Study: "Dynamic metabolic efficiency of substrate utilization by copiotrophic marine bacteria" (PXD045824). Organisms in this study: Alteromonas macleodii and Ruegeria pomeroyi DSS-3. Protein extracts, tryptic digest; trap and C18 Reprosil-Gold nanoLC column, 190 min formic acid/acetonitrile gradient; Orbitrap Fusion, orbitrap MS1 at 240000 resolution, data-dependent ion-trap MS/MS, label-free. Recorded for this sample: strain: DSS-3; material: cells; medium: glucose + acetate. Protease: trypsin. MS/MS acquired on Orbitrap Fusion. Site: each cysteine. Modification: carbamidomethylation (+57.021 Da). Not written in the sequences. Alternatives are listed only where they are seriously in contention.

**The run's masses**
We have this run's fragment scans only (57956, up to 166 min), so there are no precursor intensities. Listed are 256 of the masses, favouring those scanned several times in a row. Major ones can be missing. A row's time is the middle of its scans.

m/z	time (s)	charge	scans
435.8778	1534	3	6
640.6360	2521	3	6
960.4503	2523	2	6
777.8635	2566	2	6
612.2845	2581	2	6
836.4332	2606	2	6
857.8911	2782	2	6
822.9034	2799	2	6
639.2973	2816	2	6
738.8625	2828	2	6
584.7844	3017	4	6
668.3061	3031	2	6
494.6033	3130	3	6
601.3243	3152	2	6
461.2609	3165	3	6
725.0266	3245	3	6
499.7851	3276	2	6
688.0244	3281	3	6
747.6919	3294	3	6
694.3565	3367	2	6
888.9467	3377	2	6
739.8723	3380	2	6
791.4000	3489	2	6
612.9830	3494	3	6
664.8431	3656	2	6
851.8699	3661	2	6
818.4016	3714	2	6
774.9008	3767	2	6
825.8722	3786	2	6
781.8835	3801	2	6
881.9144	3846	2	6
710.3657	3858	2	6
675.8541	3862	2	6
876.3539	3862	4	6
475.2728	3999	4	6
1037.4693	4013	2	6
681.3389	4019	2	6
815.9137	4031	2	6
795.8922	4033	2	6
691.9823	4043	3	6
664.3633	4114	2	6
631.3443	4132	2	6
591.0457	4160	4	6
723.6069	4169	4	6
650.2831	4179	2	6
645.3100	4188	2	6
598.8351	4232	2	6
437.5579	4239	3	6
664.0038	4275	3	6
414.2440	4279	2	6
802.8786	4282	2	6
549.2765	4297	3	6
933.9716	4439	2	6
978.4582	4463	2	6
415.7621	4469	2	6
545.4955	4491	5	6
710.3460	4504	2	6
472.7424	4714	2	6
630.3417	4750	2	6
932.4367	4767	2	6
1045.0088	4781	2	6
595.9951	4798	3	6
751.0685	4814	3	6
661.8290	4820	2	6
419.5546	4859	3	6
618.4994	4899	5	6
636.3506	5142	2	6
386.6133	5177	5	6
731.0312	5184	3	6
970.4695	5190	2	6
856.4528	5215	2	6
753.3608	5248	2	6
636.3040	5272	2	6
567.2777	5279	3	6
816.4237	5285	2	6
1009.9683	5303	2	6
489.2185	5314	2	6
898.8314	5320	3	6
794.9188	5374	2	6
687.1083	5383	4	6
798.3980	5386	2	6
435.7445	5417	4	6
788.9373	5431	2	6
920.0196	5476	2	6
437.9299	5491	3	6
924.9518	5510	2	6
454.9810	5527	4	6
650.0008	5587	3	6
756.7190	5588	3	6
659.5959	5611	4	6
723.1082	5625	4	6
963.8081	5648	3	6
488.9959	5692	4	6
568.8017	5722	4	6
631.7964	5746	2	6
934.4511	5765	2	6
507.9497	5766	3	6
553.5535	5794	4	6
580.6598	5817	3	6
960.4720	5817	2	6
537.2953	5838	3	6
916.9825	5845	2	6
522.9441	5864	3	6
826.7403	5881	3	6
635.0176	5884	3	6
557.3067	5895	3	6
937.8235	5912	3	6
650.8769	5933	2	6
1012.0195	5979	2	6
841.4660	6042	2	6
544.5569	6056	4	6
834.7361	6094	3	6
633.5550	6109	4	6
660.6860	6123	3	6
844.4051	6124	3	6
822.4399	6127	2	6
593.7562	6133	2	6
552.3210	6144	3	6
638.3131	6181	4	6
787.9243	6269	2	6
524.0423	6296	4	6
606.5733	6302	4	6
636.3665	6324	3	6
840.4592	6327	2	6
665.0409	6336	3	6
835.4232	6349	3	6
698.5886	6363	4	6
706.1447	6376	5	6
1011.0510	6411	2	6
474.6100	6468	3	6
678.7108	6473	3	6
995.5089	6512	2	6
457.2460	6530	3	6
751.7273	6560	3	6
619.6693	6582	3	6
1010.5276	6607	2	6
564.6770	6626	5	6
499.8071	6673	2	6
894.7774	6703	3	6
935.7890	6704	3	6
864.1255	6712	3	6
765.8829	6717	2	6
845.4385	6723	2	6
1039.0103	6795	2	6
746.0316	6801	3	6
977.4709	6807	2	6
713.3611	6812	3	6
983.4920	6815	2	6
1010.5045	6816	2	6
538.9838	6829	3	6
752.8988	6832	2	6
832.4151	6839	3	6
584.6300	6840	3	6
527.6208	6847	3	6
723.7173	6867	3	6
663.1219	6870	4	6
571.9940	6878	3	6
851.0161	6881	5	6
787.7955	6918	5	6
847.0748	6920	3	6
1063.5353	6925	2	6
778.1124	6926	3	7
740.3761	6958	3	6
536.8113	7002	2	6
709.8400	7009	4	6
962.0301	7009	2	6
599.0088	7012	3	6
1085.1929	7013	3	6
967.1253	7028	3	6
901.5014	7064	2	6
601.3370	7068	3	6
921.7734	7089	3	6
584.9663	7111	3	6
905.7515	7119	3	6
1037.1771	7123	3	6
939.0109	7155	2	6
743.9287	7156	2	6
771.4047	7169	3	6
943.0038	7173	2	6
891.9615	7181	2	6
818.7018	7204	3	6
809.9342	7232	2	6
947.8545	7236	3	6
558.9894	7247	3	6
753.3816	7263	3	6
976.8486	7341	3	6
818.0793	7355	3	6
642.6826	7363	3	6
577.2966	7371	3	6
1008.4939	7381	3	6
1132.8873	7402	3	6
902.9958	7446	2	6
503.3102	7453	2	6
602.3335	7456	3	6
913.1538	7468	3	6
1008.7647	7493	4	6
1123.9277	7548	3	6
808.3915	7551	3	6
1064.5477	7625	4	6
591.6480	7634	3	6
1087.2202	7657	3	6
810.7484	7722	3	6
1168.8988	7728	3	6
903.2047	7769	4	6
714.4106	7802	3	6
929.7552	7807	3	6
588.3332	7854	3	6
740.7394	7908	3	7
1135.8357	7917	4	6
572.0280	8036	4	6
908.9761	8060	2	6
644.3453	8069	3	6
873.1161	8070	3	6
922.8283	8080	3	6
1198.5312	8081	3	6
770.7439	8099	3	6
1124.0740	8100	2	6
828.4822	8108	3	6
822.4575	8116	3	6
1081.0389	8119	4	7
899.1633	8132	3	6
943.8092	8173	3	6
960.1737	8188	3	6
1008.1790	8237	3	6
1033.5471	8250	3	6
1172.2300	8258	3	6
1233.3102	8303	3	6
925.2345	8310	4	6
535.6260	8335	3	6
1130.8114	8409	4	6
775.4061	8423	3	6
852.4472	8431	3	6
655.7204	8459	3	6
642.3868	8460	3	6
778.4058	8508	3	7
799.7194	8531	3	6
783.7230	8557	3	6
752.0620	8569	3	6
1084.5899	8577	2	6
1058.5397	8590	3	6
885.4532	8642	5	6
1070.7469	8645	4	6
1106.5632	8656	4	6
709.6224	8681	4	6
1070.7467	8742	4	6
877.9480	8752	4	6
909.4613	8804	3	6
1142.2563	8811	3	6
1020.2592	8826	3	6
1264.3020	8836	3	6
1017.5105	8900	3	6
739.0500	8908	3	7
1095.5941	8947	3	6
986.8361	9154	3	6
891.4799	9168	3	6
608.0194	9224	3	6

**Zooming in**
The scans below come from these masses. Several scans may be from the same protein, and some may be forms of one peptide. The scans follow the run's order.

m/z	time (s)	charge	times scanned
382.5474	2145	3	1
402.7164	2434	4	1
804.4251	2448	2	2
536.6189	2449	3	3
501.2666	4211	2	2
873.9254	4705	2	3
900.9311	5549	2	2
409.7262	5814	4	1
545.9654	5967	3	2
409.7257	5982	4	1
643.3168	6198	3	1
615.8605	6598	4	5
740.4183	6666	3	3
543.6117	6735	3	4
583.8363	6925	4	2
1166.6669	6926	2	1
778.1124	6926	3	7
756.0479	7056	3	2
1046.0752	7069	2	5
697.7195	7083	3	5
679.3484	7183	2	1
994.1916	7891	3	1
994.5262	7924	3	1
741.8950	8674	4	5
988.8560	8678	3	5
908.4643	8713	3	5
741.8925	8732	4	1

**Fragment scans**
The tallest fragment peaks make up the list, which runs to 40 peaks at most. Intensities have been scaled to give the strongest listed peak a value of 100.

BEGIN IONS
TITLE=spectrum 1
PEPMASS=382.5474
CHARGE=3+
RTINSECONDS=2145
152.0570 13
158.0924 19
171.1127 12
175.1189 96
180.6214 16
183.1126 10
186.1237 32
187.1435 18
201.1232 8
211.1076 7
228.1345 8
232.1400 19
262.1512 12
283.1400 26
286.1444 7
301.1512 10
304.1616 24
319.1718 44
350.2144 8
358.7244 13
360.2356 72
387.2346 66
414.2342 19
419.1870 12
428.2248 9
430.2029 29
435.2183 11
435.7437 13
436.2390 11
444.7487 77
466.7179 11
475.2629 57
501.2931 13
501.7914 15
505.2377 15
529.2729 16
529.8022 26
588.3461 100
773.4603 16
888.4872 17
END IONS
Putative peptide: SGLDGKLDGKR
Estimated confidence: very strong
Assigned peaks:
y(1) 175.1189
y(3) 360.2356
y(3) 2+ 180.6214
y(4) 475.2629
y(5) 588.3461
y(6) 2+ 358.7244
y(7) 773.4603
y(7) 2+ 387.2346
y(8) 888.4872
y(8) 2+ 444.7487
y(9) 2+ 501.2931
y(10) 2+ 529.8022
y(1)-NH3 158.0924
y(6)-NH3 2+ 350.2144
y(8)-H2O 2+ 435.7437
y(8)-NH3 2+ 436.2390
int(GL) 171.1127
int(GK) 186.1237
int(DGK) 301.1512
int(LDGK) 414.2342
y(9) 2+ M+1 501.7914

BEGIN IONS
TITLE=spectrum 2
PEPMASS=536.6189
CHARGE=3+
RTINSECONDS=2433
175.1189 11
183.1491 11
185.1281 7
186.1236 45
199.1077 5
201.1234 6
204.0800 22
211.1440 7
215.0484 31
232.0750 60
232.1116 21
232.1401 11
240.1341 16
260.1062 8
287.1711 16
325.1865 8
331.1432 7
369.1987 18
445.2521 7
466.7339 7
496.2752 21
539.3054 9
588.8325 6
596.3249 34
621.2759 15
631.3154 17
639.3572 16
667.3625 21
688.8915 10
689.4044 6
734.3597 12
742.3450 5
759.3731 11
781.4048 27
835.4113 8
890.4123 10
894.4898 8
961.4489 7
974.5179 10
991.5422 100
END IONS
Putative peptide: ACVTGKPLNAGGIHGR
Estimated confidence: very strong
Assigned peaks:
y(1) 175.1189
y(2) 232.1401
y(3) 369.1987
y(5) 539.3054
y(6) 596.3249
y(7) 667.3625
y(8) 781.4048
y(9) 894.4898
y(10) 991.5422
y(10) 2+ 496.2752
y(12) 2+ 588.8325
y(13) 2+ 639.3572
y(14) 2+ 688.8915
b(2) 232.0750
b(3) 331.1432
y(10)-NH3 974.5179
a(2) 204.0800
int(PL-CO) 183.1491
int(GK) 186.1236
int(VT) 201.1234
int(PL) 211.1440
int(CV-CO) 232.1116
int(CV) 260.1062
int(TGK) 287.1711
int(PLN) 325.1865

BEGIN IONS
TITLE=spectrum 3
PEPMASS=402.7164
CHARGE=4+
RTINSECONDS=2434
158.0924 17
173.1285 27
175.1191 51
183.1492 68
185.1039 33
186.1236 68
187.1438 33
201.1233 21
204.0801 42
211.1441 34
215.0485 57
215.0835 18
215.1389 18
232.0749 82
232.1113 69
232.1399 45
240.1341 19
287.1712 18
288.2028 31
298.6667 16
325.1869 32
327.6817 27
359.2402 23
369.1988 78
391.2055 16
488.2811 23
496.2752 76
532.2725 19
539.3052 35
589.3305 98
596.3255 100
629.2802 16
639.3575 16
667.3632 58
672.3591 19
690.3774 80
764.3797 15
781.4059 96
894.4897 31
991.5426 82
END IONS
Same neutral mass as scan 2, at another charge and at about the same time. The peaks in common include scan 2's y(5), y(6), y(7), y(8), y(9), y(10), y(10) 2+ and y(13) 2+.
Putative peptide: ACVTGKPLNAGGIHGR
Estimated confidence: very strong
Assigned peaks:
y(1) 175.1191
y(2) 232.1399
y(3) 369.1988
y(3) 2+ 185.1039
y(5) 539.3052
y(6) 596.3255
y(6) 2+ 298.6667
y(7) 667.3632
y(8) 781.4059
y(8) 2+ 391.2055
y(9) 894.4897
y(10) 991.5426
y(10) 2+ 496.2752
y(13) 2+ 639.3575
b(2) 232.0749
y(1)-NH3 158.0924
y(8)-NH3 764.3797
a(2) 204.0801
int(VT-CO) 173.1285
int(PL-CO) 183.1492
int(GK) 186.1236
int(VT) 201.1233
int(PL) 211.1441
int(TGK) 287.1712
int(PLN) 325.1869

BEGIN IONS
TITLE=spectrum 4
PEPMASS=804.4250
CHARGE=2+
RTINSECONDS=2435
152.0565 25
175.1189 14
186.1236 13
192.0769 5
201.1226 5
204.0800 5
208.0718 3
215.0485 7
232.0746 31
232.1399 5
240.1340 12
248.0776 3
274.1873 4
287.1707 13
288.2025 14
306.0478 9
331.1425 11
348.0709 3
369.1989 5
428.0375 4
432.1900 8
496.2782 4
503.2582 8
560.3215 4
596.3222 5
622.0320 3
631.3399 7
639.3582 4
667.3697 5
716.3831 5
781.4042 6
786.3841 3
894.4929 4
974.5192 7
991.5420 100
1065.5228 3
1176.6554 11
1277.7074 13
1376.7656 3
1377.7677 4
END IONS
The same neutral mass as scan 2, in a different charge state and at about the same time. Recurring here: scan 2's y(2), y(3), y(6), y(8), y(9), y(10), y(10) 2+ and y(13) 2+.
Putative peptide: ACVTGKPLNAGGIHGR
Estimated confidence: very strong
Assigned peaks:
y(1) 175.1189
y(2) 232.1399
y(3) 369.1989
y(6) 596.3222
y(8) 781.4042
y(9) 894.4929
y(10) 991.5420
y(10) 2+ 496.2782
y(11) 2+ 560.3215
y(12) 1176.6554
y(13) 1277.7074
y(13) 2+ 639.3582
y(14) 1376.7656
b(2) 232.0746
b(3) 331.1425
b(4) 432.1900
y(10)-NH3 974.5192
a(2) 204.0800
int(GK) 186.1236
int(VT) 201.1226
int(TGK) 287.1707
y(14) M+1 1377.7677

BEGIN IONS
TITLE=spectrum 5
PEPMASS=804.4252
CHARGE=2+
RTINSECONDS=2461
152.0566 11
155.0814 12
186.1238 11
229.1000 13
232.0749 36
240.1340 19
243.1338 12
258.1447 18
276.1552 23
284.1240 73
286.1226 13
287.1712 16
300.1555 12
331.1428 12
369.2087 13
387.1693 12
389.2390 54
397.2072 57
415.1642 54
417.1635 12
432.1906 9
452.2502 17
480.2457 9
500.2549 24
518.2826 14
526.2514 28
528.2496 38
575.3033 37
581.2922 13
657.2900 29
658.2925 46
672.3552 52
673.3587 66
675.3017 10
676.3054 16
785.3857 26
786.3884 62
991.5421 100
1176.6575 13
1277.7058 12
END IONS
The same precursor as scan 4 and at about the same time. Shared peaks include that scan's b(2), b(3), b(4), y(10), y(12) and y(13).
Putative peptide: ACVTGKPLNAGGIHGR
Estimated confidence: strong
Assigned peaks:
y(10) 991.5421
y(12) 1176.6575
y(13) 1277.7058
b(2) 232.0749
b(3) 331.1428
b(4) 432.1906

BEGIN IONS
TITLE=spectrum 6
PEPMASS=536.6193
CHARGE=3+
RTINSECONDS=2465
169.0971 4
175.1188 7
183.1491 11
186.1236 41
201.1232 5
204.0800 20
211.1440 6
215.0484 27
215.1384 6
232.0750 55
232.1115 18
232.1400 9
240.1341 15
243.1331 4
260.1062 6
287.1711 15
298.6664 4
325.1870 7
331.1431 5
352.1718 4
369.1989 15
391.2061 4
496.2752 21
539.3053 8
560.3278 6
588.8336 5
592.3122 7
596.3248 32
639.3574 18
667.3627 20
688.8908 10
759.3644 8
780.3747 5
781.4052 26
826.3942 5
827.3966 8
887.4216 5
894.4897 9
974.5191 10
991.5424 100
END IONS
Same neutral mass as scan 5, in a different charge state and at about the same time. The peaks in common include that scan's b(2), b(3) and y(10).
Putative peptide: ACVTGKPLNAGGIHGR
Estimated confidence: very strong
Assigned peaks:
y(1) 175.1188
y(2) 232.1400
y(3) 369.1989
y(5) 539.3053
y(6) 596.3248
y(6) 2+ 298.6664
y(7) 667.3627
y(8) 781.4052
y(8) 2+ 391.2061
y(9) 894.4897
y(10) 991.5424
y(10) 2+ 496.2752
y(11) 2+ 560.3278
y(12) 2+ 588.8336
y(13) 2+ 639.3574
y(14) 2+ 688.8908
b(2) 232.0750
b(3) 331.1431
y(3)-NH3 352.1718
y(10)-NH3 974.5191
a(2) 204.0800
int(PL-CO) 183.1491
int(GK) 186.1236
int(VT) 201.1232
int(PL) 211.1440
int(CV-CO) 232.1115
int(CV) 260.1062
int(TGK) 287.1711
int(PLN) 325.1870

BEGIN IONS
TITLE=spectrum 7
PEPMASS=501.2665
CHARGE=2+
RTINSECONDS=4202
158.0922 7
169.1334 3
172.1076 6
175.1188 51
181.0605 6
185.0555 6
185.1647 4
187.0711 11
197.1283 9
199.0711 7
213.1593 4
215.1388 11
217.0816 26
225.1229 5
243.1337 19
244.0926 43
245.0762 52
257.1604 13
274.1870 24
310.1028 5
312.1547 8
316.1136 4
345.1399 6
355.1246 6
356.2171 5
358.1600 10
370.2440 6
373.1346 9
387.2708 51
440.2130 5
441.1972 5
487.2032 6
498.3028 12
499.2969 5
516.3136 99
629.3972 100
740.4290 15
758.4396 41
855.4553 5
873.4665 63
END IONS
Putative peptide: GADELELVR
Estimated confidence: very strong
Assigned peaks:
y(1) 175.1188
y(2) 274.1870
y(3) 387.2708
y(4) 516.3136
y(5) 629.3972
y(6) 758.4396
y(7) 873.4665
b(3) 244.0926
b(4) 373.1346
y(1)-NH3 158.0922
y(2)-NH3 257.1604
y(3)-NH3 370.2440
y(4)-H2O 498.3028
y(6)-H2O 740.4290
y(7)-H2O 855.4553
b(4)-H2O 355.1246
a(4) 345.1399
int(LV-CO) 185.1647
int(AD) 187.0711
int(LV) 213.1593
int(EL-CO) 215.1388
int(DE-CO) 217.0816
int(EL-H2O) 225.1229
int(EL) 243.1337
int(DE) 245.0762
int(ADE) 316.1136
int(LEL) 356.2171
int(DEL) 358.1600
int(DELE) 487.2032

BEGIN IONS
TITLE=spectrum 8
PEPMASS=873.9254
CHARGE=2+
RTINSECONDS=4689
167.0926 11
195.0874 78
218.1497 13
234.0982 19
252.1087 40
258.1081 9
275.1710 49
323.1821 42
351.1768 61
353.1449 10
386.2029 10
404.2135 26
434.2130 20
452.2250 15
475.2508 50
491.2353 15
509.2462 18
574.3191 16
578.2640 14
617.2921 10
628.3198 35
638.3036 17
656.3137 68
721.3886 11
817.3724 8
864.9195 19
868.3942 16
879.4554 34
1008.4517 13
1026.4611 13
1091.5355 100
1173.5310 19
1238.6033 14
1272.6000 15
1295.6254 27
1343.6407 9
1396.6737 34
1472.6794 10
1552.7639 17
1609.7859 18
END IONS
Putative peptide: HGGVTGFPDGTFVAEGAK
Estimated confidence: very strong
Assigned peaks:
y(2) 218.1497
y(3) 275.1710
y(4) 404.2135
y(5) 475.2508
y(6) 574.3191
y(7) 721.3886
y(9) 879.4554
y(11) 1091.5355
y(12) 1238.6033
y(13) 1295.6254
y(14) 1396.6737
y(16) 1552.7639
y(17) 1609.7859
b(2) 195.0874
b(3) 252.1087
b(4) 351.1768
b(5) 452.2250
b(6) 509.2462
b(7) 656.3137
b(9) 868.3942
b(11) 1026.4611
b(12) 1173.5310
b(13) 1272.6000
b(14) 1343.6407
b(15) 1472.6794
y(4)-H2O 386.2029
b(3)-H2O 234.0982
b(5)-H2O 434.2130
b(6)-H2O 491.2353
b(7)-H2O 638.3036
b(11)-H2O 1008.4517
b(12)-H2O 2+ 578.2640
a(2) 167.0926
a(4) 323.1821
a(7) 628.3198
precursor-H2O 2+ 864.9195
int(AEG) 258.1081
int(PDGTFV) 617.2921

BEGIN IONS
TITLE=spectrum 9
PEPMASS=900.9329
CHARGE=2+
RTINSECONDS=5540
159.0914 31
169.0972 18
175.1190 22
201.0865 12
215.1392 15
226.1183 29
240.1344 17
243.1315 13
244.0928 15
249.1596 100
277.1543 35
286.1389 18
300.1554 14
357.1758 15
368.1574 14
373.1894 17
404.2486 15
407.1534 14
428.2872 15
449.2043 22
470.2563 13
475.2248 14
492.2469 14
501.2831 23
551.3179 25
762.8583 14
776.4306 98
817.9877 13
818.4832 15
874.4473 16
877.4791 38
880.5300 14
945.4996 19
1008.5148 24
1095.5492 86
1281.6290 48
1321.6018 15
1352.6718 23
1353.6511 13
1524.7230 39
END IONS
Putative peptide: YLGDAWSMTPQFKEK
Estimated confidence: very strong
Assigned peaks:
y(3) 404.2486
y(4) 551.3179
y(6) 776.4306
y(7) 877.4791
y(8) 1008.5148
y(9) 1095.5492
y(10) 1281.6290
y(11) 1352.6718
y(13) 1524.7230
y(13) 2+ 762.8583
b(2) 277.1543
b(4) 449.2043
a(2) 249.1596
int(PQ) 226.1183
int(GDA) 244.0928
int(LGD) 286.1389
int(LGDA) 357.1758
int(PQF) 373.1894
int(PQFK) 501.2831
imm. W 159.0914

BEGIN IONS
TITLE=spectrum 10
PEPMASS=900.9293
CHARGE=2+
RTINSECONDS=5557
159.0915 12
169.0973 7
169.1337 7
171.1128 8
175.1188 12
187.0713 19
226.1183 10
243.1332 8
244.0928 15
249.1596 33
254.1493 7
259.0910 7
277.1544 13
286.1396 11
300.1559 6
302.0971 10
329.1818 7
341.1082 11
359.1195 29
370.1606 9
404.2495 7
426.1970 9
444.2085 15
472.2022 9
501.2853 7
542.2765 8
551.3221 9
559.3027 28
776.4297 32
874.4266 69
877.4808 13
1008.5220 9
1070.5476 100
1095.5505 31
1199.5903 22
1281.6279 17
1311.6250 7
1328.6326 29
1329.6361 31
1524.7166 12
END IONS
The same precursor as scan 9 and at about the same time. Shared peaks include that scan's y(3), y(4), y(6), y(7), y(8), y(9), y(10) and y(13).
Putative peptide: YLGDAWSMTPQFKEK
Estimated confidence: strong
Assigned peaks:
y(3) 404.2495
y(4) 551.3221
y(6) 776.4297
y(7) 877.4808
y(8) 1008.5220
y(9) 1095.5505
y(10) 1281.6279
y(13) 1524.7166
b(2) 277.1544
a(2) 249.1596
int(GDA) 244.0928
int(LGD) 286.1396
int(PQFK) 501.2853
imm. W 159.0915
Likely co-fragmented peptide: DGEGIEEPVPSMPGVMR (2+), giving y(1) 175.1188, b(3) 302.0971, b(4) 359.1195, b(5) 472.2022, y(5) 559.3027, y(8) 874.4266, y(10) 1070.5476, y(11) 1199.5903, y(12) 1328.6326

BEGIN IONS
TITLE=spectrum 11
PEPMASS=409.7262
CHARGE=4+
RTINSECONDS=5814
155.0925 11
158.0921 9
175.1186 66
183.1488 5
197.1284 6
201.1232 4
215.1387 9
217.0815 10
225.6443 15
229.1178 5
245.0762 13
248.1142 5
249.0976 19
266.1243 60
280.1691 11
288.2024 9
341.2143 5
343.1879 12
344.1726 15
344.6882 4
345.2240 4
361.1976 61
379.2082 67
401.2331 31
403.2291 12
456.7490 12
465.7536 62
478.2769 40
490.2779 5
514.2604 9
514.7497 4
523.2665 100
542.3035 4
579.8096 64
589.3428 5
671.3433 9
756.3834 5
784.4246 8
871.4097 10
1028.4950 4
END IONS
Putative peptide: HQLVIDELERLDR
Estimated confidence: very strong
Assigned peaks:
y(1) 175.1186
y(3) 403.2291
y(4) 2+ 280.1691
y(5) 2+ 344.6882
y(6) 2+ 401.2331
y(7) 2+ 465.7536
y(8) 2+ 523.2665
y(9) 2+ 579.8096
b(2) 266.1243
b(3) 379.2082
b(4) 478.2769
y(1)-NH3 158.0921
y(4)-NH3 542.3035
y(5)-NH3 671.3433
y(6)-NH3 784.4246
y(7)-H2O 2+ 456.7490
y(8)-NH3 1028.4950
y(8)-H2O 2+ 514.2604
y(8)-NH3 2+ 514.7497
b(2)-H2O 248.1142
b(2)-NH3 249.0976
b(3)-H2O 361.1976
int(ID-CO) 201.1232
int(DE-CO) 217.0815
int(ID) 229.1178
int(DE) 245.0762

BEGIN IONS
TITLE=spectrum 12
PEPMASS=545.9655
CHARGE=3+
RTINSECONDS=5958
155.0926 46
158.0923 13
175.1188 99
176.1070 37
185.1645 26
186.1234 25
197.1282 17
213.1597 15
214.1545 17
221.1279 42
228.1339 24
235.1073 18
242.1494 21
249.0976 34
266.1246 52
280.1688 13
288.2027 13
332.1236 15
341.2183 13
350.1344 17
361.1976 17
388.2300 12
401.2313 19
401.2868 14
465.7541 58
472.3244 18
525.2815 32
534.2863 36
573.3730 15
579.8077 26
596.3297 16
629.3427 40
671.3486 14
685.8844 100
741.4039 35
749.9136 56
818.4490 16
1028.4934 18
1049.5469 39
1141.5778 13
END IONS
The same neutral mass as scan 11, at another charge, but 2 min later. The peaks in common include scan 11's b(2), y(1), y(4) 2+, y(6) 2+, y(7) 2+ and y(9) 2+.
Putative peptide: HQLVIDELERLDR
Estimated confidence: very strong
Assigned peaks:
y(1) 175.1188
y(4) 2+ 280.1688
y(6) 2+ 401.2313
y(7) 2+ 465.7541
y(9) 2+ 579.8077
y(10) 2+ 629.3427
y(11) 2+ 685.8844
y(12) 2+ 749.9136
b(2) 266.1246
y(1)-NH3 158.0923
y(5)-NH3 671.3486
y(8)-NH3 1028.4934
y(9)-NH3 1141.5778
y(12)-NH3 2+ 741.4039
b(2)-NH3 249.0976
b(3)-H2O 361.1976
precursor 2+ 818.4490
int(LV-CO) 185.1645
int(LV) 213.1597
int(QL-CO) 214.1545
int(QL) 242.1494
int(QLV) 341.2183

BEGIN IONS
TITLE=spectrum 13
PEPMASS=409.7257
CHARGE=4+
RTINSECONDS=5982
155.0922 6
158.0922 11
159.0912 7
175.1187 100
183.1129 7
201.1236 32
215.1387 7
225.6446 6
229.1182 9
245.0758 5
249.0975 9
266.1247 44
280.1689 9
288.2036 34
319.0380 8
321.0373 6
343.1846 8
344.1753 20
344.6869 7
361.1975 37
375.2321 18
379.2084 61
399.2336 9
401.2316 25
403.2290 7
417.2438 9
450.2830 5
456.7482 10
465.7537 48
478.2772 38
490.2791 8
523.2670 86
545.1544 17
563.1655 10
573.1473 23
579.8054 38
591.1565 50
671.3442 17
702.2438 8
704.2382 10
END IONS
Same neutral mass as scan 12, in a different charge state and at about the same time. The peaks in common include scan 12's b(2), y(1), y(4) 2+, y(6) 2+, y(7) 2+ and y(9) 2+.
Putative peptide: HQLVIDELERLDR
Estimated confidence: very strong
Assigned peaks:
y(1) 175.1187
y(3) 403.2290
y(4) 2+ 280.1689
y(5) 2+ 344.6869
y(6) 2+ 401.2316
y(7) 2+ 465.7537
y(8) 2+ 523.2670
y(9) 2+ 579.8054
b(2) 266.1247
b(3) 379.2084
b(4) 478.2772
y(1)-NH3 158.0922
y(5)-NH3 671.3442
y(7)-H2O 2+ 456.7482
b(2)-NH3 249.0975
b(3)-H2O 361.1975
a(4) 450.2830
int(ID-CO) 201.1236
int(ID) 229.1182
int(DE) 245.0758
int(LER) 399.2336

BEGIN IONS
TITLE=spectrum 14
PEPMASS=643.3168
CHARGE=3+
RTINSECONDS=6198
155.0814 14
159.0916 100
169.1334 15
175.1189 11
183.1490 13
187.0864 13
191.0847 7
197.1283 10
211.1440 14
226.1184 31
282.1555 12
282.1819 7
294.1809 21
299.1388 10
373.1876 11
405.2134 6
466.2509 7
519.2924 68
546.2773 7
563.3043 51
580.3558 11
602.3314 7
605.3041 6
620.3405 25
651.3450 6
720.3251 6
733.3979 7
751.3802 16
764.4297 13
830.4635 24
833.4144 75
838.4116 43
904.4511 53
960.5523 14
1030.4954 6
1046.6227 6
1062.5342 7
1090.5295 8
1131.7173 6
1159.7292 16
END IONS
Putative peptide: LDRYLGDAWSMTPQFK
Estimated confidence: strong
Assigned peaks:
y(2) 294.1809
y(4) 519.2924
y(5) 620.3405
y(6) 751.3802
y(7) 838.4116
b(7) 833.4144
b(8) 904.4511
b(9) 1090.5295
y(3)-NH3 405.2134
y(5)-H2O 602.3314
a(9) 1062.5342
int(PQ) 226.1184
int(PQF) 373.1876
imm. W 159.0916

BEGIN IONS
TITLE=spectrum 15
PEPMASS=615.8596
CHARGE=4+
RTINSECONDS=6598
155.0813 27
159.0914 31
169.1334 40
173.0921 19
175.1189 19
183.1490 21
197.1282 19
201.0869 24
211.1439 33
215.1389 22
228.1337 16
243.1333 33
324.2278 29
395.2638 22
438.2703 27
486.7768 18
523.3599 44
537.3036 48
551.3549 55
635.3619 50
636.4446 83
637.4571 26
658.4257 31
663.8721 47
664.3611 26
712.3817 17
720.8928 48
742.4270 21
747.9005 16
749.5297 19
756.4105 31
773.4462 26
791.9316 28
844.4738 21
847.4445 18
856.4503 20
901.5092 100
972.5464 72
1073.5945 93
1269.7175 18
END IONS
Putative peptide: IKAPLIIEAANGPVTAGADEILRK
Estimated confidence: very strong
Assigned peaks:
y(5) 658.4257
y(6) 773.4462
y(8) 901.5092
y(9) 972.5464
y(9) 2+ 486.7768
y(10) 1073.5945
y(10) 2+ 537.3036
y(12) 1269.7175
y(12) 2+ 635.3619
y(13) 2+ 663.8721
y(14) 2+ 720.8928
y(15) 2+ 756.4105
y(16) 2+ 791.9316
y(17) 2+ 856.4503
b(5) 523.3599
b(6) 636.4446
b(7) 749.5297
y(14)-NH3 2+ 712.3817
y(15)-NH3 2+ 747.9005
y(17)-H2O 2+ 847.4445
b(4)-NH3 2+ 197.1282
int(GP) 155.0813
int(TA) 173.0921
int(PL-CO) 183.1490
int(EA) 201.0869
int(PL) 211.1439
int(IE-CO) 215.1389
int(IE) 243.1333
int(PLI) 324.2278
int(APLI) 395.2638

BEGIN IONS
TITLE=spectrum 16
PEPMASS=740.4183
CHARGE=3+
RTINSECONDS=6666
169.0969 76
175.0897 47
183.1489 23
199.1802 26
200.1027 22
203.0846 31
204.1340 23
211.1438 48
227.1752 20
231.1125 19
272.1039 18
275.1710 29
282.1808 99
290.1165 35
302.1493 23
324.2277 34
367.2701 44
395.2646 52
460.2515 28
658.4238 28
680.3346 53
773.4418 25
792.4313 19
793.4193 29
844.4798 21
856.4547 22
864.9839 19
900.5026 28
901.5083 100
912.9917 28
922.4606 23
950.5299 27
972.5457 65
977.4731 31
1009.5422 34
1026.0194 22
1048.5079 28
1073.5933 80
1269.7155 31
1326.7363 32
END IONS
Relative to scan 15, this peptide measures about 241.18 Da lighter. Shared peaks include that scan's y(5), y(8), y(9), y(10), y(12) and y(17) 2+. Shifted by that mass: scan 15's b(5) to 282.1808 (b(3) here), b(6) to 395.2646 (b(4) here).
Putative peptide: APLIIEAANGPVTAGADEILRK
Estimated confidence: very strong
Assigned peaks:
y(5) 658.4238
y(7) 844.4798
y(8) 901.5083
y(9) 972.5457
y(10) 1073.5933
y(12) 1269.7155
y(13) 1326.7363
y(17) 2+ 856.4547
y(18) 2+ 912.9917
b(2) 169.0969
b(3) 282.1808
b(4) 395.2646
b(10) 950.5299
a(4) 367.2701
int(PL-CO) 183.1489
int(LI-CO) 199.1802
int(AGA) 200.1027
int(PL) 211.1438
int(LI) 227.1752
int(PLI) 324.2277
Likely co-fragmented peptide: AMSMAIDRPLLVEIGYGQAGK (3+), giving b(2) 203.0846, y(2) 204.1340, y(3) 275.1710, b(3) 290.1165, y(5) 460.2515, y(7) 680.3346, y(8) 793.4193, y(9) 922.4606

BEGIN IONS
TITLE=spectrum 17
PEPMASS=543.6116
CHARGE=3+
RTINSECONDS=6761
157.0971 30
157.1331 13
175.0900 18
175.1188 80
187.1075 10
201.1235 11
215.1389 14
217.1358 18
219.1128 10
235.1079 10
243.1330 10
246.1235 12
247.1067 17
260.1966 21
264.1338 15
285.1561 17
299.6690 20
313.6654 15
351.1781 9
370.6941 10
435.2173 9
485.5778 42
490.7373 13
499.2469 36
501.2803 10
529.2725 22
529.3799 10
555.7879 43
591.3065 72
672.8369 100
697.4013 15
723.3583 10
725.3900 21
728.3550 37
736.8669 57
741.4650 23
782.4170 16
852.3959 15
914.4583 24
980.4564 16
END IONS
Putative peptide: GVQYALQEFFRDR
Estimated confidence: very strong
Assigned peaks:
y(1) 175.1188
y(5) 2+ 370.6941
y(6) 2+ 435.2173
y(7) 2+ 499.2469
y(8) 2+ 555.7879
y(9) 2+ 591.3065
y(10) 2+ 672.8369
y(11) 2+ 736.8669
b(2) 157.0971
b(3) 285.1561
y(5)-NH3 723.3583
y(6)-NH3 852.3959
y(7)-NH3 980.4564
y(7)-NH3 2+ 490.7373
y(11)-NH3 2+ 728.3550
int(YA) 235.1079

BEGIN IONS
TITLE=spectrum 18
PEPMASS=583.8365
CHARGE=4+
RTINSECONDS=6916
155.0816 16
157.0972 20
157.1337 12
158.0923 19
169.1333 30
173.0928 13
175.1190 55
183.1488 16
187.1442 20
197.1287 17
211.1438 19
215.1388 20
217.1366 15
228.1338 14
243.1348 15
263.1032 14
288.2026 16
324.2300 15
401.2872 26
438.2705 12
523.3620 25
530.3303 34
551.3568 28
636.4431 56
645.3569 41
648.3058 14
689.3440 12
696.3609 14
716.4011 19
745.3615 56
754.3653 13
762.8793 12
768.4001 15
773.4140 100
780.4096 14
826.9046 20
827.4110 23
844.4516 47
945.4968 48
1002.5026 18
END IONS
Relative to scan 15, this peptide measures about 128.09 Da lighter. Shared peaks include that scan's b(5) and b(6). Shifted by that mass: scan 15's y(5) to 530.3303 (y(4) here), y(6) to 645.3569 (y(5) here), y(8) to 773.4140 (y(7) here), y(9) to 844.4516 (y(8) here), y(10) to 945.4968 (y(9) here).
Putative peptide: IKAPLIIEAANGPVTAGADEILR
Estimated confidence: very strong
Assigned peaks:
y(1) 175.1190
y(2) 288.2026
y(3) 401.2872
y(4) 530.3303
y(5) 645.3569
y(6) 716.4011
y(7) 773.4140
y(8) 844.4516
y(9) 945.4968
b(5) 523.3620
b(6) 636.4431
y(1)-NH3 158.0923
b(4)-NH3 2+ 197.1287
int(GP) 155.0816
int(TA) 173.0928
int(PL-CO) 183.1488
int(PL) 211.1438
int(IE-CO) 215.1388
int(IE) 243.1348
int(PLI) 324.2300
Likely co-fragmented peptide: VGAFDFLEKPFNPDR (3+), giving b(2) 157.0972, b(3) 228.1338, y(5) 648.3058, y(6) 745.3615, y(8) 1002.5026

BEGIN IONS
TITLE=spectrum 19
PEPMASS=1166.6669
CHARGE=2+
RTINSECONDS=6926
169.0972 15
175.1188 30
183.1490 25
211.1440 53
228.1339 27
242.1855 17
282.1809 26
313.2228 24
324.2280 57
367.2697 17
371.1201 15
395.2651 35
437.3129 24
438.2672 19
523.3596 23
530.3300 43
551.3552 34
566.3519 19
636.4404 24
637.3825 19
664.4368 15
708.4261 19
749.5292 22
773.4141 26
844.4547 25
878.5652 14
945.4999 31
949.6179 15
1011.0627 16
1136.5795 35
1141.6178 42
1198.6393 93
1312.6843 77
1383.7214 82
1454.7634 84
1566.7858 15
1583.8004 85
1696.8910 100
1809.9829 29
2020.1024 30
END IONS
Same neutral mass as scan 18, in a different charge state and at about the same time. Recurring here: scan 18's b(5), b(6), y(1), y(4), y(7), y(8) and y(9).
Putative peptide: IKAPLIIEAANGPVTAGADEILR
Estimated confidence: very strong
Assigned peaks:
y(1) 175.1188
y(4) 530.3300
y(7) 773.4141
y(8) 844.4547
y(9) 945.4999
y(11) 1141.6178
y(12) 1198.6393
y(13) 1312.6843
y(14) 1383.7214
y(15) 1454.7634
y(16) 1583.8004
y(17) 1696.8910
y(18) 1809.9829
y(20) 2020.1024
b(2) 242.1855
b(3) 313.2228
b(5) 523.3596
b(6) 636.4404
b(7) 749.5292
b(8) 878.5652
b(9) 949.6179
y(16)-NH3 1566.7858
int(AP) 169.0972
int(PL-CO) 183.1490
int(PL) 211.1440
int(APL) 282.1809
int(PLI) 324.2280
int(APLI) 395.2651
int(PLII) 437.3129
int(PLIIE) 566.3519

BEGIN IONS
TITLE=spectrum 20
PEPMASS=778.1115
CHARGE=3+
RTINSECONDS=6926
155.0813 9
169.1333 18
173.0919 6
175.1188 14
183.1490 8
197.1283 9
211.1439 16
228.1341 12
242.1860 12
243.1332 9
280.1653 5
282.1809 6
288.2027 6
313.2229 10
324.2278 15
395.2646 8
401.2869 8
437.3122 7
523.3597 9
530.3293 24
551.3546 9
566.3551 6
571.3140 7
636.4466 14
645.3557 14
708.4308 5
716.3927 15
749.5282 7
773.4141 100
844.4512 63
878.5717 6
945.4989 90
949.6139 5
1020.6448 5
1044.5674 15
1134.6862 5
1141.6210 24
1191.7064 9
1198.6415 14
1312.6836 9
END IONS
The same neutral mass as scan 18, at another charge and at about the same time. Shared peaks include scan 18's y(2), y(3), y(4), y(5), y(6), y(7), y(8) and y(9).
Putative peptide: IKAPLIIEAANGPVTAGADEILR
Estimated confidence: very strong
Assigned peaks:
y(1) 175.1188
y(2) 288.2027
y(3) 401.2869
y(4) 530.3293
y(5) 645.3557
y(6) 716.3927
y(7) 773.4141
y(8) 844.4512
y(9) 945.4989
y(10) 1044.5674
y(11) 1141.6210
y(11) 2+ 571.3140
y(12) 1198.6415
y(13) 1312.6836
b(2) 242.1860
b(3) 313.2229
b(5) 523.3597
b(6) 636.4466
b(7) 749.5282
b(8) 878.5717
b(9) 949.6139
b(10) 1020.6448
b(11) 1134.6862
b(12) 1191.7064
b(4)-NH3 2+ 197.1283
int(GP) 155.0813
int(TA) 173.0919
int(PL-CO) 183.1490
int(PL) 211.1439
int(IE) 243.1332
int(APL) 282.1809
int(PLI) 324.2278
int(APLI) 395.2646
int(PLII) 437.3122
int(PLIIE) 566.3551

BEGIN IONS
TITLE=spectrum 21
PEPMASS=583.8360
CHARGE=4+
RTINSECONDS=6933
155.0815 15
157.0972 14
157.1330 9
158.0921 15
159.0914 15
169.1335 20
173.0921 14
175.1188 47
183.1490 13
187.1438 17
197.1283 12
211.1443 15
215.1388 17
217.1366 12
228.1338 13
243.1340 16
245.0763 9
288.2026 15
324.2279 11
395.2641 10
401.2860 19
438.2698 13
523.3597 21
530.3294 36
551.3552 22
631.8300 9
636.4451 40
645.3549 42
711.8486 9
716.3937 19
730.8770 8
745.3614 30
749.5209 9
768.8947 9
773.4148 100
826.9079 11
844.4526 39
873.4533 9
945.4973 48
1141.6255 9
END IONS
The same precursor as scan 18 and at about the same time. Shared peaks include that scan's y(2), y(3), y(4), y(5), y(6), y(7), y(8) and y(9).
Putative peptide: IKAPLIIEAANGPVTAGADEILR
Estimated confidence: very strong
Assigned peaks:
y(1) 175.1188
y(2) 288.2026
y(3) 401.2860
y(4) 530.3294
y(5) 645.3549
y(6) 716.3937
y(7) 773.4148
y(8) 844.4526
y(9) 945.4973
y(11) 1141.6255
b(5) 523.3597
b(6) 636.4451
b(7) 749.5209
y(1)-NH3 158.0921
b(4)-NH3 2+ 197.1283
int(GP) 155.0815
int(TA) 173.0921
int(PL-CO) 183.1490
int(PL) 211.1443
int(IE-CO) 215.1388
int(IE) 243.1340
int(DE) 245.0763
int(PLI) 324.2279
int(APLI) 395.2641

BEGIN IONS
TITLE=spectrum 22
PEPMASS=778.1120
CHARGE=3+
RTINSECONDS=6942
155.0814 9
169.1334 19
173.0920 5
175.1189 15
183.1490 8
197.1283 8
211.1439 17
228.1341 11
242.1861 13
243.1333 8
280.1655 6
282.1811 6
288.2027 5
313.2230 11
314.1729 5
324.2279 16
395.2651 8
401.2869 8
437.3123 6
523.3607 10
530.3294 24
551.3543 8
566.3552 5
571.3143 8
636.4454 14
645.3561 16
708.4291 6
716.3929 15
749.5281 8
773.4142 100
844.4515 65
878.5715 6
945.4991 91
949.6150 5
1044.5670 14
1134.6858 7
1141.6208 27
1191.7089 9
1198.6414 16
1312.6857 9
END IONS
Same neutral mass as scan 21, in a different charge state and at about the same time. Recurring here: scan 21's y(3), y(4), y(5), y(6), y(7), y(8), y(9) and y(11).
Putative peptide: IKAPLIIEAANGPVTAGADEILR
Estimated confidence: very strong
Assigned peaks:
y(1) 175.1189
y(2) 288.2027
y(3) 401.2869
y(4) 530.3294
y(5) 645.3561
y(6) 716.3929
y(7) 773.4142
y(8) 844.4515
y(9) 945.4991
y(10) 1044.5670
y(11) 1141.6208
y(11) 2+ 571.3143
y(12) 1198.6414
y(13) 1312.6857
b(2) 242.1861
b(3) 313.2230
b(5) 523.3607
b(6) 636.4454
b(7) 749.5281
b(8) 878.5715
b(9) 949.6150
b(11) 1134.6858
b(12) 1191.7089
y(5)-H2O 2+ 314.1729
b(4)-NH3 2+ 197.1283
int(GP) 155.0814
int(TA) 173.0920
int(PL-CO) 183.1490
int(PL) 211.1439
int(IE) 243.1333
int(APL) 282.1811
int(PLI) 324.2279
int(APLI) 395.2651
int(PLII) 437.3123
int(PLIIE) 566.3552

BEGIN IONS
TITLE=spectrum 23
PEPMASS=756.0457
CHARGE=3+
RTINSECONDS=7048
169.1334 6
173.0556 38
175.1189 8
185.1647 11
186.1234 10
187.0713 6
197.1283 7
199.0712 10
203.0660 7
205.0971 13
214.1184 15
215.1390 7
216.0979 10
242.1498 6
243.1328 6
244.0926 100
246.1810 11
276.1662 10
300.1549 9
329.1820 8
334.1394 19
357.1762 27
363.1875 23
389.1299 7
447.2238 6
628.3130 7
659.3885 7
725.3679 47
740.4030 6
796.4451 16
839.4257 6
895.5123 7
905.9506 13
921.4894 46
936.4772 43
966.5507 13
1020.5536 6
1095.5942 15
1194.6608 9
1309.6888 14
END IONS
Putative peptide: DGALVSDEGLDVEAVHNWIVK
Estimated confidence: strong
Assigned peaks:
y(2) 246.1810
y(5) 659.3885
y(6) 796.4451
y(7) 895.5123
y(8) 966.5507
y(9) 1095.5942
y(10) 1194.6608
y(11) 1309.6888
y(13) 2+ 740.4030
y(16) 2+ 905.9506
b(2) 173.0556
b(3) 244.0926
b(4) 357.1762
a(3) 216.0979
a(4) 329.1820
int(EG) 187.0713
int(SD) 203.0660
int(GAL) 242.1498
int(EGL) 300.1549
int(SDEG) 389.1299
Likely co-fragmented peptide: FGELLDELAAGKVPVPGPQNGR (3+), giving y(1) 175.1189, b(2) 205.0971, b(3) 334.1394, b(4) 447.2238, y(6) 628.3130, y(7) 725.3679, y(9) 921.4894, y(10) 1020.5536

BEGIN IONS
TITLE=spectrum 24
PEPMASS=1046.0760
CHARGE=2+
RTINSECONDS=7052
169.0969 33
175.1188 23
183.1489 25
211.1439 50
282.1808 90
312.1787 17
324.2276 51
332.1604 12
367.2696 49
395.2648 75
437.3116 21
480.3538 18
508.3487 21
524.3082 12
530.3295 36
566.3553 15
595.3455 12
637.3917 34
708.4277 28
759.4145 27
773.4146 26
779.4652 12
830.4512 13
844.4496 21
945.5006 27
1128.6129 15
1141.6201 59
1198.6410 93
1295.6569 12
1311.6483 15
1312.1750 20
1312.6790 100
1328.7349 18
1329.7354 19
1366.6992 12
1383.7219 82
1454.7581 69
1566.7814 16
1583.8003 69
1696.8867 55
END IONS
Relative to scan 16, the neutral mass is about 128.10 Da lighter. The peaks in common include scan 16's b(2), b(3) and b(4). Shifted by that mass: that scan's y(5) to 530.3295 (y(4) here), y(8) to 773.4146 (y(7) here), y(9) to 844.4496 (y(8) here), y(10) to 945.5006 (y(9) here), y(12) to 1141.6201 (y(11) here).
Putative peptide: APLIIEAANGPVTAGADEILR
Estimated confidence: very strong
Assigned peaks:
y(1) 175.1188
y(4) 530.3295
y(7) 773.4146
y(8) 844.4496
y(9) 945.5006
y(11) 1141.6201
y(12) 1198.6410
y(13) 1312.6790
y(14) 1383.7219
y(15) 1454.7581
y(16) 1583.8003
y(17) 1696.8867
b(2) 169.0969
b(3) 282.1808
b(4) 395.2648
b(5) 508.3487
b(6) 637.3917
b(7) 708.4277
b(8) 779.4652
y(13)-NH3 1295.6569
y(14)-NH3 1366.6992
y(16)-NH3 1566.7814
a(4) 367.2696
a(5) 480.3538
int(PL-CO) 183.1489
int(PL) 211.1439
int(PLI) 324.2276
int(PLII) 437.3116
int(PLIIE) 566.3553

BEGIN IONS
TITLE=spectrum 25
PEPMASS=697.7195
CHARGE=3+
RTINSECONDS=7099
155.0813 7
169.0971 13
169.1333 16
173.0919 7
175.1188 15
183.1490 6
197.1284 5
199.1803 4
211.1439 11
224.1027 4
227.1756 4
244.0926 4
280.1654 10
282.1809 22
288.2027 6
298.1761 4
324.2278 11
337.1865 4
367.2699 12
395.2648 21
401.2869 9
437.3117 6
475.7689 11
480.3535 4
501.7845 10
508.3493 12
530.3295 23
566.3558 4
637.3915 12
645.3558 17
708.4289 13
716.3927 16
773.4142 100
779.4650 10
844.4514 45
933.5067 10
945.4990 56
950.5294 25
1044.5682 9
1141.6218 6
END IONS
Same neutral mass as scan 24, in a different charge state. The peaks in common include scan 24's b(7), b(8), y(1), y(4), y(7), y(8), y(9) and y(11).
Putative peptide: APLIIEAANGPVTAGADEILR
Estimated confidence: very strong
Assigned peaks:
y(1) 175.1188
y(2) 288.2027
y(3) 401.2869
y(4) 530.3295
y(5) 645.3558
y(6) 716.3927
y(7) 773.4142
y(8) 844.4514
y(9) 945.4990
y(10) 1044.5682
y(11) 1141.6218
b(2) 169.0971
b(3) 282.1809
b(4) 395.2648
b(5) 508.3493
b(6) 637.3915
b(7) 708.4289
b(8) 779.4650
b(10) 950.5294
b(10)-NH3 933.5067
a(4) 367.2699
a(5) 480.3535
int(GP) 155.0813
int(PV-CO) 169.1333
int(TA) 173.0919
int(PL-CO) 183.1490
int(PV) 197.1284
int(LI-CO) 199.1803
int(PL) 211.1439
int(LI) 227.1756
int(GAD) 244.0926
int(PVT-H2O) 280.1654
int(PVT) 298.1761
int(PLI) 324.2278
int(PLII) 437.3117
int(PLIIE) 566.3558

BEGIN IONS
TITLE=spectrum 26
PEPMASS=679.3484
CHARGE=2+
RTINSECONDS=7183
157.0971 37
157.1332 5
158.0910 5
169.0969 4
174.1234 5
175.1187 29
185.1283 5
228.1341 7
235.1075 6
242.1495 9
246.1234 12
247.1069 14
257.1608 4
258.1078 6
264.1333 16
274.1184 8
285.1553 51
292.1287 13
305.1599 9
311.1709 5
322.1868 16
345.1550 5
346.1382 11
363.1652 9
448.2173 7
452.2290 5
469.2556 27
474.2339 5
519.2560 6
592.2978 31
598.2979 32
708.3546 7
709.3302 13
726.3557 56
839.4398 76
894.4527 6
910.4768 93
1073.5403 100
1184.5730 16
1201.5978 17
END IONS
Compared with scan 17, this peptide measures about 271.13 Da lighter. The peaks in common include scan 17's b(2), b(3) and y(1).
Putative peptide: GVQYALQEFFR
Estimated confidence: very strong
Assigned peaks:
y(1) 175.1187
y(2) 322.1868
y(3) 469.2556
y(4) 598.2979
y(5) 726.3557
y(6) 839.4398
y(7) 910.4768
y(8) 1073.5403
y(9) 1201.5978
b(2) 157.0971
b(3) 285.1553
b(4) 448.2173
b(5) 519.2560
y(1)-NH3 158.0910
y(2)-NH3 305.1599
y(3)-NH3 452.2290
y(5)-NH3 709.3302
y(9)-NH3 1184.5730
y(9)-H2O 2+ 592.2978
a(3) 257.1608
int(AL-CO) 157.1332
int(AL) 185.1283
int(VQ) 228.1341
int(YA) 235.1075
int(LQ) 242.1495
int(QE) 258.1078
int(QY-CO) 264.1333
int(QY) 292.1287
int(QYA) 363.1652

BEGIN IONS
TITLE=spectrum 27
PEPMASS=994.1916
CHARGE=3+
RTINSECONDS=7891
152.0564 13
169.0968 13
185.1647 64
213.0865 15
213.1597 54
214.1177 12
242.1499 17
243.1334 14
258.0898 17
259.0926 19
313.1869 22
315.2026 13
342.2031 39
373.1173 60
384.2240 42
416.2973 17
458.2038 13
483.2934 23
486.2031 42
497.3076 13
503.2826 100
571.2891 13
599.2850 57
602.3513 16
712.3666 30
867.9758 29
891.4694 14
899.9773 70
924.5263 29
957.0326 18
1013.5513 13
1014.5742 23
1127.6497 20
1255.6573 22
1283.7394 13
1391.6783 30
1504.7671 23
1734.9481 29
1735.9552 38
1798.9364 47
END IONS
Putative peptide: VLEEPCDILIPAAM(+15.99)EGVINLANADRIK
Estimated confidence: strong
Assigned peaks:
y(3) 416.2973
y(9) 1014.5742
y(10) 1127.6497
y(12) 1283.7394
y(17) 1798.9364
y(17) 2+ 899.9773
y(23) 2+ 1255.6573
b(2) 213.1597
b(3) 342.2031
y(17)-CH4SO 1734.9481
y(17)-CH4SO 2+ 867.9758
y(17)-NH3 2+ 891.4694
b(14)-CH4SO 1504.7671
a(2) 185.1647
int(PCD) 373.1173
int(GVIN) 384.2240
int(PCDI) 486.2031
int(PCDIL) 599.2850
int(PCDILI) 712.3666
y(17)-CH4SO M+1 1735.9552

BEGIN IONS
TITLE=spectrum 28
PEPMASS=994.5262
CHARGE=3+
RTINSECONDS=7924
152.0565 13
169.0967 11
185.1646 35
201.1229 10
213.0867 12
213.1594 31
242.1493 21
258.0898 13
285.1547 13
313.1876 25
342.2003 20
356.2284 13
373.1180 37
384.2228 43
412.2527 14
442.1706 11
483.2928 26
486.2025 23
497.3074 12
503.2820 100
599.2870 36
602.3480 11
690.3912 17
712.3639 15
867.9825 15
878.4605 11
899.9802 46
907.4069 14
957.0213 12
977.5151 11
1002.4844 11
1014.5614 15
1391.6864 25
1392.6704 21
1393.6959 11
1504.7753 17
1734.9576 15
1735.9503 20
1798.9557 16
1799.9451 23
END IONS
Putative peptide: VLEEPCDILIPAAM(+15.99)EGVINLANADRIK with an M+1 precursor
Estimated confidence: weak
Assigned peaks:
y(9) 1014.5614
y(17) 1798.9557
y(17) 2+ 899.9802
b(2) 213.1594
b(3) 342.2003
y(17)-CH4SO 1734.9576
y(17)-CH4SO 2+ 867.9825
b(14)-CH4SO 1504.7753
a(2) 185.1646
y(17)-CH4SO M+1 1735.9503
y(17) M+1 1799.9451

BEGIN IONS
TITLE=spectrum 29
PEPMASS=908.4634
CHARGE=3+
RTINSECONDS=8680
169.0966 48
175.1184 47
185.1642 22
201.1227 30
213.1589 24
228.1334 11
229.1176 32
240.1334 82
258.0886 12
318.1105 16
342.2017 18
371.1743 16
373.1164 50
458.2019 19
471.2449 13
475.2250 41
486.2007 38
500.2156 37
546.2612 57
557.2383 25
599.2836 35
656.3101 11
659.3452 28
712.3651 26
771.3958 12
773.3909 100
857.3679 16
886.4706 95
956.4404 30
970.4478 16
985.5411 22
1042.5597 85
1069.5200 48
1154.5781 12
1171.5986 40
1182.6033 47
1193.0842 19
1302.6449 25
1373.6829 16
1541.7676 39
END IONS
Relative to scan 27, this peptide measures about 257.18 Da lighter. The peaks in common include scan 27's b(2) and b(3). Moved by the same mass, divided by the ion's charge: that scan's y(17) to 1541.7676 (y(15) here), y(17) 2+ to 771.3958 (y(15) 2+ here).
Putative peptide: VLEEPCDILIPAAMEGVINLANADR
Estimated confidence: very strong
Assigned peaks:
y(1) 175.1184
y(4) 475.2250
y(5) 546.2612
y(6) 659.3452
y(7) 773.3909
y(8) 886.4706
y(9) 985.5411
y(10) 1042.5597
y(11) 1171.5986
y(12) 1302.6449
y(13) 1373.6829
y(15) 1541.7676
y(15) 2+ 771.3958
b(2) 213.1589
b(3) 342.2017
b(4) 471.2449
b(8) 956.4404
b(9) 1069.5200
b(10) 1182.6033
y(4)-NH3 458.2019
y(11)-NH3 1154.5781
a(2) 185.1642
int(PA) 169.0966
int(DI-CO) 201.1227
int(IN) 228.1334
int(DI) 229.1176
int(PAA) 240.1334
int(PC) 258.0886
int(MEG) 318.1105
int(PAAM) 371.1743
int(PCD) 373.1164
int(PCDI) 486.2007
int(PAAME) 500.2156
int(PAAMEG) 557.2383
int(PCDIL) 599.2836
int(PCDILI) 712.3651

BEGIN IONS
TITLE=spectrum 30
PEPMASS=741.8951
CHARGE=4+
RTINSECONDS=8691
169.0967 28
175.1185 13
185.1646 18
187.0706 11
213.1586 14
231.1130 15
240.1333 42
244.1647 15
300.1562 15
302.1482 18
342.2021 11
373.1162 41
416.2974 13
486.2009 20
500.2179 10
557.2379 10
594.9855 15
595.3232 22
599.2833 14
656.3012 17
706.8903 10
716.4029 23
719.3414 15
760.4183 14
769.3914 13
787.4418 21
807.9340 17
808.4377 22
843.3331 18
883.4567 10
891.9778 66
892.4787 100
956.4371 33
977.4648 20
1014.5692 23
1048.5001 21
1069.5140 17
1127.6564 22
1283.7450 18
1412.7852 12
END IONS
Compared with scan 27, the neutral mass is about 16.00 Da lighter. Recurring here: that scan's b(2), b(3), y(3), y(9), y(10) and y(12). Shifted by that mass, divided by the ion's charge: that scan's y(17) 2+ to 891.9778.
Putative peptide: VLEEPCDILIPAAMEGVINLANADRIK
Estimated confidence: very strong
Assigned peaks:
y(3) 416.2974
y(6) 716.4029
y(7) 787.4418
y(9) 1014.5692
y(10) 1127.6564
y(12) 1283.7450
y(13) 1412.7852
y(13) 2+ 706.8903
y(15) 2+ 807.9340
y(17) 2+ 891.9778
y(17) 3+ 594.9855
b(2) 213.1586
b(3) 342.2021
b(8) 956.4371
b(9) 1069.5140
a(2) 185.1646
int(PAA) 240.1333
int(PCD) 373.1162
int(PCDI) 486.2009
int(PAAME) 500.2179
int(PAAMEG) 557.2379
int(PCDIL) 599.2833
y(17) 3+ M+1 595.3232
y(15) 2+ M+1 808.4377
y(17) 2+ M+1 892.4787

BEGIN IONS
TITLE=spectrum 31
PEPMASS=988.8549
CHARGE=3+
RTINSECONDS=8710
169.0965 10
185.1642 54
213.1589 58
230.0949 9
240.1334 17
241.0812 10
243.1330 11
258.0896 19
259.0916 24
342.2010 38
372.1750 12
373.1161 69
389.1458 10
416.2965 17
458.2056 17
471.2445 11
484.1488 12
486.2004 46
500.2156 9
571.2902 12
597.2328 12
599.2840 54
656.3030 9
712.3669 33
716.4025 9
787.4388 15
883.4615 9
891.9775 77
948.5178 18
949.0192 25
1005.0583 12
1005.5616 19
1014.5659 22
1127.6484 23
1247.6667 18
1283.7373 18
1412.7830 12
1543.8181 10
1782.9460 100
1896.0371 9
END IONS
The same neutral mass as scan 30, at another charge and at about the same time. The peaks in common include scan 30's y(3), y(6), y(7), y(9), y(10), y(12), y(13) and y(17) 2+.
Putative peptide: VLEEPCDILIPAAMEGVINLANADRIK
Estimated confidence: very strong
Assigned peaks:
y(3) 416.2965
y(6) 716.4025
y(7) 787.4388
y(9) 1014.5659
y(10) 1127.6484
y(12) 1283.7373
y(13) 1412.7830
y(14) 1543.8181
y(17) 1782.9460
y(17) 2+ 891.9775
y(18) 1896.0371
y(18) 2+ 948.5178
y(19) 2+ 1005.0583
y(23) 2+ 1247.6667
b(2) 213.1589
b(3) 342.2010
b(4) 471.2445
y(17)-NH3 2+ 883.4615
a(2) 185.1642
int(PA) 169.0965
int(PC-CO) 230.0949
int(PAA) 240.1334
int(EE-H2O) 241.0812
int(LE) 243.1330
int(PC) 258.0896
int(EE) 259.0916
int(LEE) 372.1750
int(PCD) 373.1161
int(CDI) 389.1458
int(PCDI) 486.2004
int(PAAME) 500.2156
int(PCDIL) 599.2840
int(PCDILI) 712.3669
y(18) 2+ M+1 949.0192
y(19) 2+ M+1 1005.5616

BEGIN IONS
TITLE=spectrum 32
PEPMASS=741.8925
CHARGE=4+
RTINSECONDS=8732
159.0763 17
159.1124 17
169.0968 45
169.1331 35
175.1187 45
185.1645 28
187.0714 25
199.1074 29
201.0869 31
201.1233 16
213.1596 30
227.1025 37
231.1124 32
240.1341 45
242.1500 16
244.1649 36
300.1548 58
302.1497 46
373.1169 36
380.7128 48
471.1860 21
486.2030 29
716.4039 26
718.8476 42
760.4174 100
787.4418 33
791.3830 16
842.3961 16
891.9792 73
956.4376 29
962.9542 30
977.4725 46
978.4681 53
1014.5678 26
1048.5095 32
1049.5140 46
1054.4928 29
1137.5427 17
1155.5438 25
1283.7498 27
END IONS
The same neutral mass as scan 31, at another charge and at about the same time. The peaks in common include that scan's b(2), y(6), y(7), y(9), y(12) and y(17) 2+.
Putative peptide: VLEEPCDILIPAAMEGVINLANADRIK
Estimated confidence: strong
Assigned peaks:
y(6) 716.4039
y(7) 787.4418
y(9) 1014.5678
y(12) 1283.7498
y(17) 2+ 891.9792
b(2) 213.1596
b(8) 956.4376
a(2) 185.1645

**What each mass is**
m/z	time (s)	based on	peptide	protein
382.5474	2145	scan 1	SGLDGKLDGKR	Glutamate dehydrogenase (Q5LSM4)
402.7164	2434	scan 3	ACVTGKPLNAGGIHGR	Glutamate dehydrogenase (Q5LSM4)
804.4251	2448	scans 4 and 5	ACVTGKPLNAGGIHGR	Glutamate dehydrogenase (Q5LSM4)
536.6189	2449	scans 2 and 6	ACVTGKPLNAGGIHGR	Glutamate dehydrogenase (Q5LSM4)
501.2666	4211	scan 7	GADELELVR	Glutamate dehydrogenase (Q5LSM4)
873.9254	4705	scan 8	HGGVTGFPDGTFVAEGAK	Glutamate dehydrogenase (Q5LSM4)
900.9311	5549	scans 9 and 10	YLGDAWSMTPQFKEK	Glutamate dehydrogenase (Q5LSM4)
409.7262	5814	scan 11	HQLVIDELERLDR	Glutamate dehydrogenase (Q5LSM4)
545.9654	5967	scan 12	HQLVIDELERLDR	Glutamate dehydrogenase (Q5LSM4)
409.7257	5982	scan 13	HQLVIDELERLDR	Glutamate dehydrogenase (Q5LSM4)
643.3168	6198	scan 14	LDRYLGDAWSMTPQFK	Glutamate dehydrogenase (Q5LSM4)
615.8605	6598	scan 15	IKAPLIIEAANGPVTAGADEILRK	Glutamate dehydrogenase (Q5LSM4)
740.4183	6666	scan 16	APLIIEAANGPVTAGADEILRK	Glutamate dehydrogenase (Q5LSM4)
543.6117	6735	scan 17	GVQYALQEFFRDR	Glutamate dehydrogenase (Q5LSM4)
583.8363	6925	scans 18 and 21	IKAPLIIEAANGPVTAGADEILR	Glutamate dehydrogenase (Q5LSM4)
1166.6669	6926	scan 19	IKAPLIIEAANGPVTAGADEILR	Glutamate dehydrogenase (Q5LSM4)
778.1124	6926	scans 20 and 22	IKAPLIIEAANGPVTAGADEILR	Glutamate dehydrogenase (Q5LSM4)
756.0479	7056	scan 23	DGALVSDEGLDVEAVHNWIVK	Glutamate dehydrogenase (Q5LSM4)
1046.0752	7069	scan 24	APLIIEAANGPVTAGADEILR	Glutamate dehydrogenase (Q5LSM4)
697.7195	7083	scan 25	APLIIEAANGPVTAGADEILR	Glutamate dehydrogenase (Q5LSM4)
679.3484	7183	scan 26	GVQYALQEFFR	Glutamate dehydrogenase (Q5LSM4)
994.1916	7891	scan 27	VLEEPCDILIPAAM(+15.99)EGVINLANADRIK	Glutamate dehydrogenase (Q5LSM4)
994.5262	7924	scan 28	VLEEPCDILIPAAM(+15.99)EGVINLANADRIK with an M+1 precursor (uncertain)	Glutamate dehydrogenase (Q5LSM4), if the peptide is right
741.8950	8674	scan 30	VLEEPCDILIPAAMEGVINLANADRIK	Glutamate dehydrogenase (Q5LSM4)
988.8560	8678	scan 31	VLEEPCDILIPAAMEGVINLANADRIK	Glutamate dehydrogenase (Q5LSM4)
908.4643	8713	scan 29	VLEEPCDILIPAAMEGVINLANADR	Glutamate dehydrogenase (Q5LSM4)
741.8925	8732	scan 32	VLEEPCDILIPAAMEGVINLANADRIK	Glutamate dehydrogenase (Q5LSM4)

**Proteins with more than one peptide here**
- Scans 1, 2, 3, 4, 5, 6, 7, 8, 9, 10, 11, 12, 13, 14, 15, 16, 17, 18, 19, 20, 21, 22, 23, 24, 25, 26, 27, 29, 30, 31 and 32: 16 peptides of Glutamate dehydrogenase (SPO1743, Q5LSM4). These scans cover residues 176-191, 198-210, 216-226, 258-345, 389-416 and 420-428 of its 476 residues. Scan 28 may belong here too.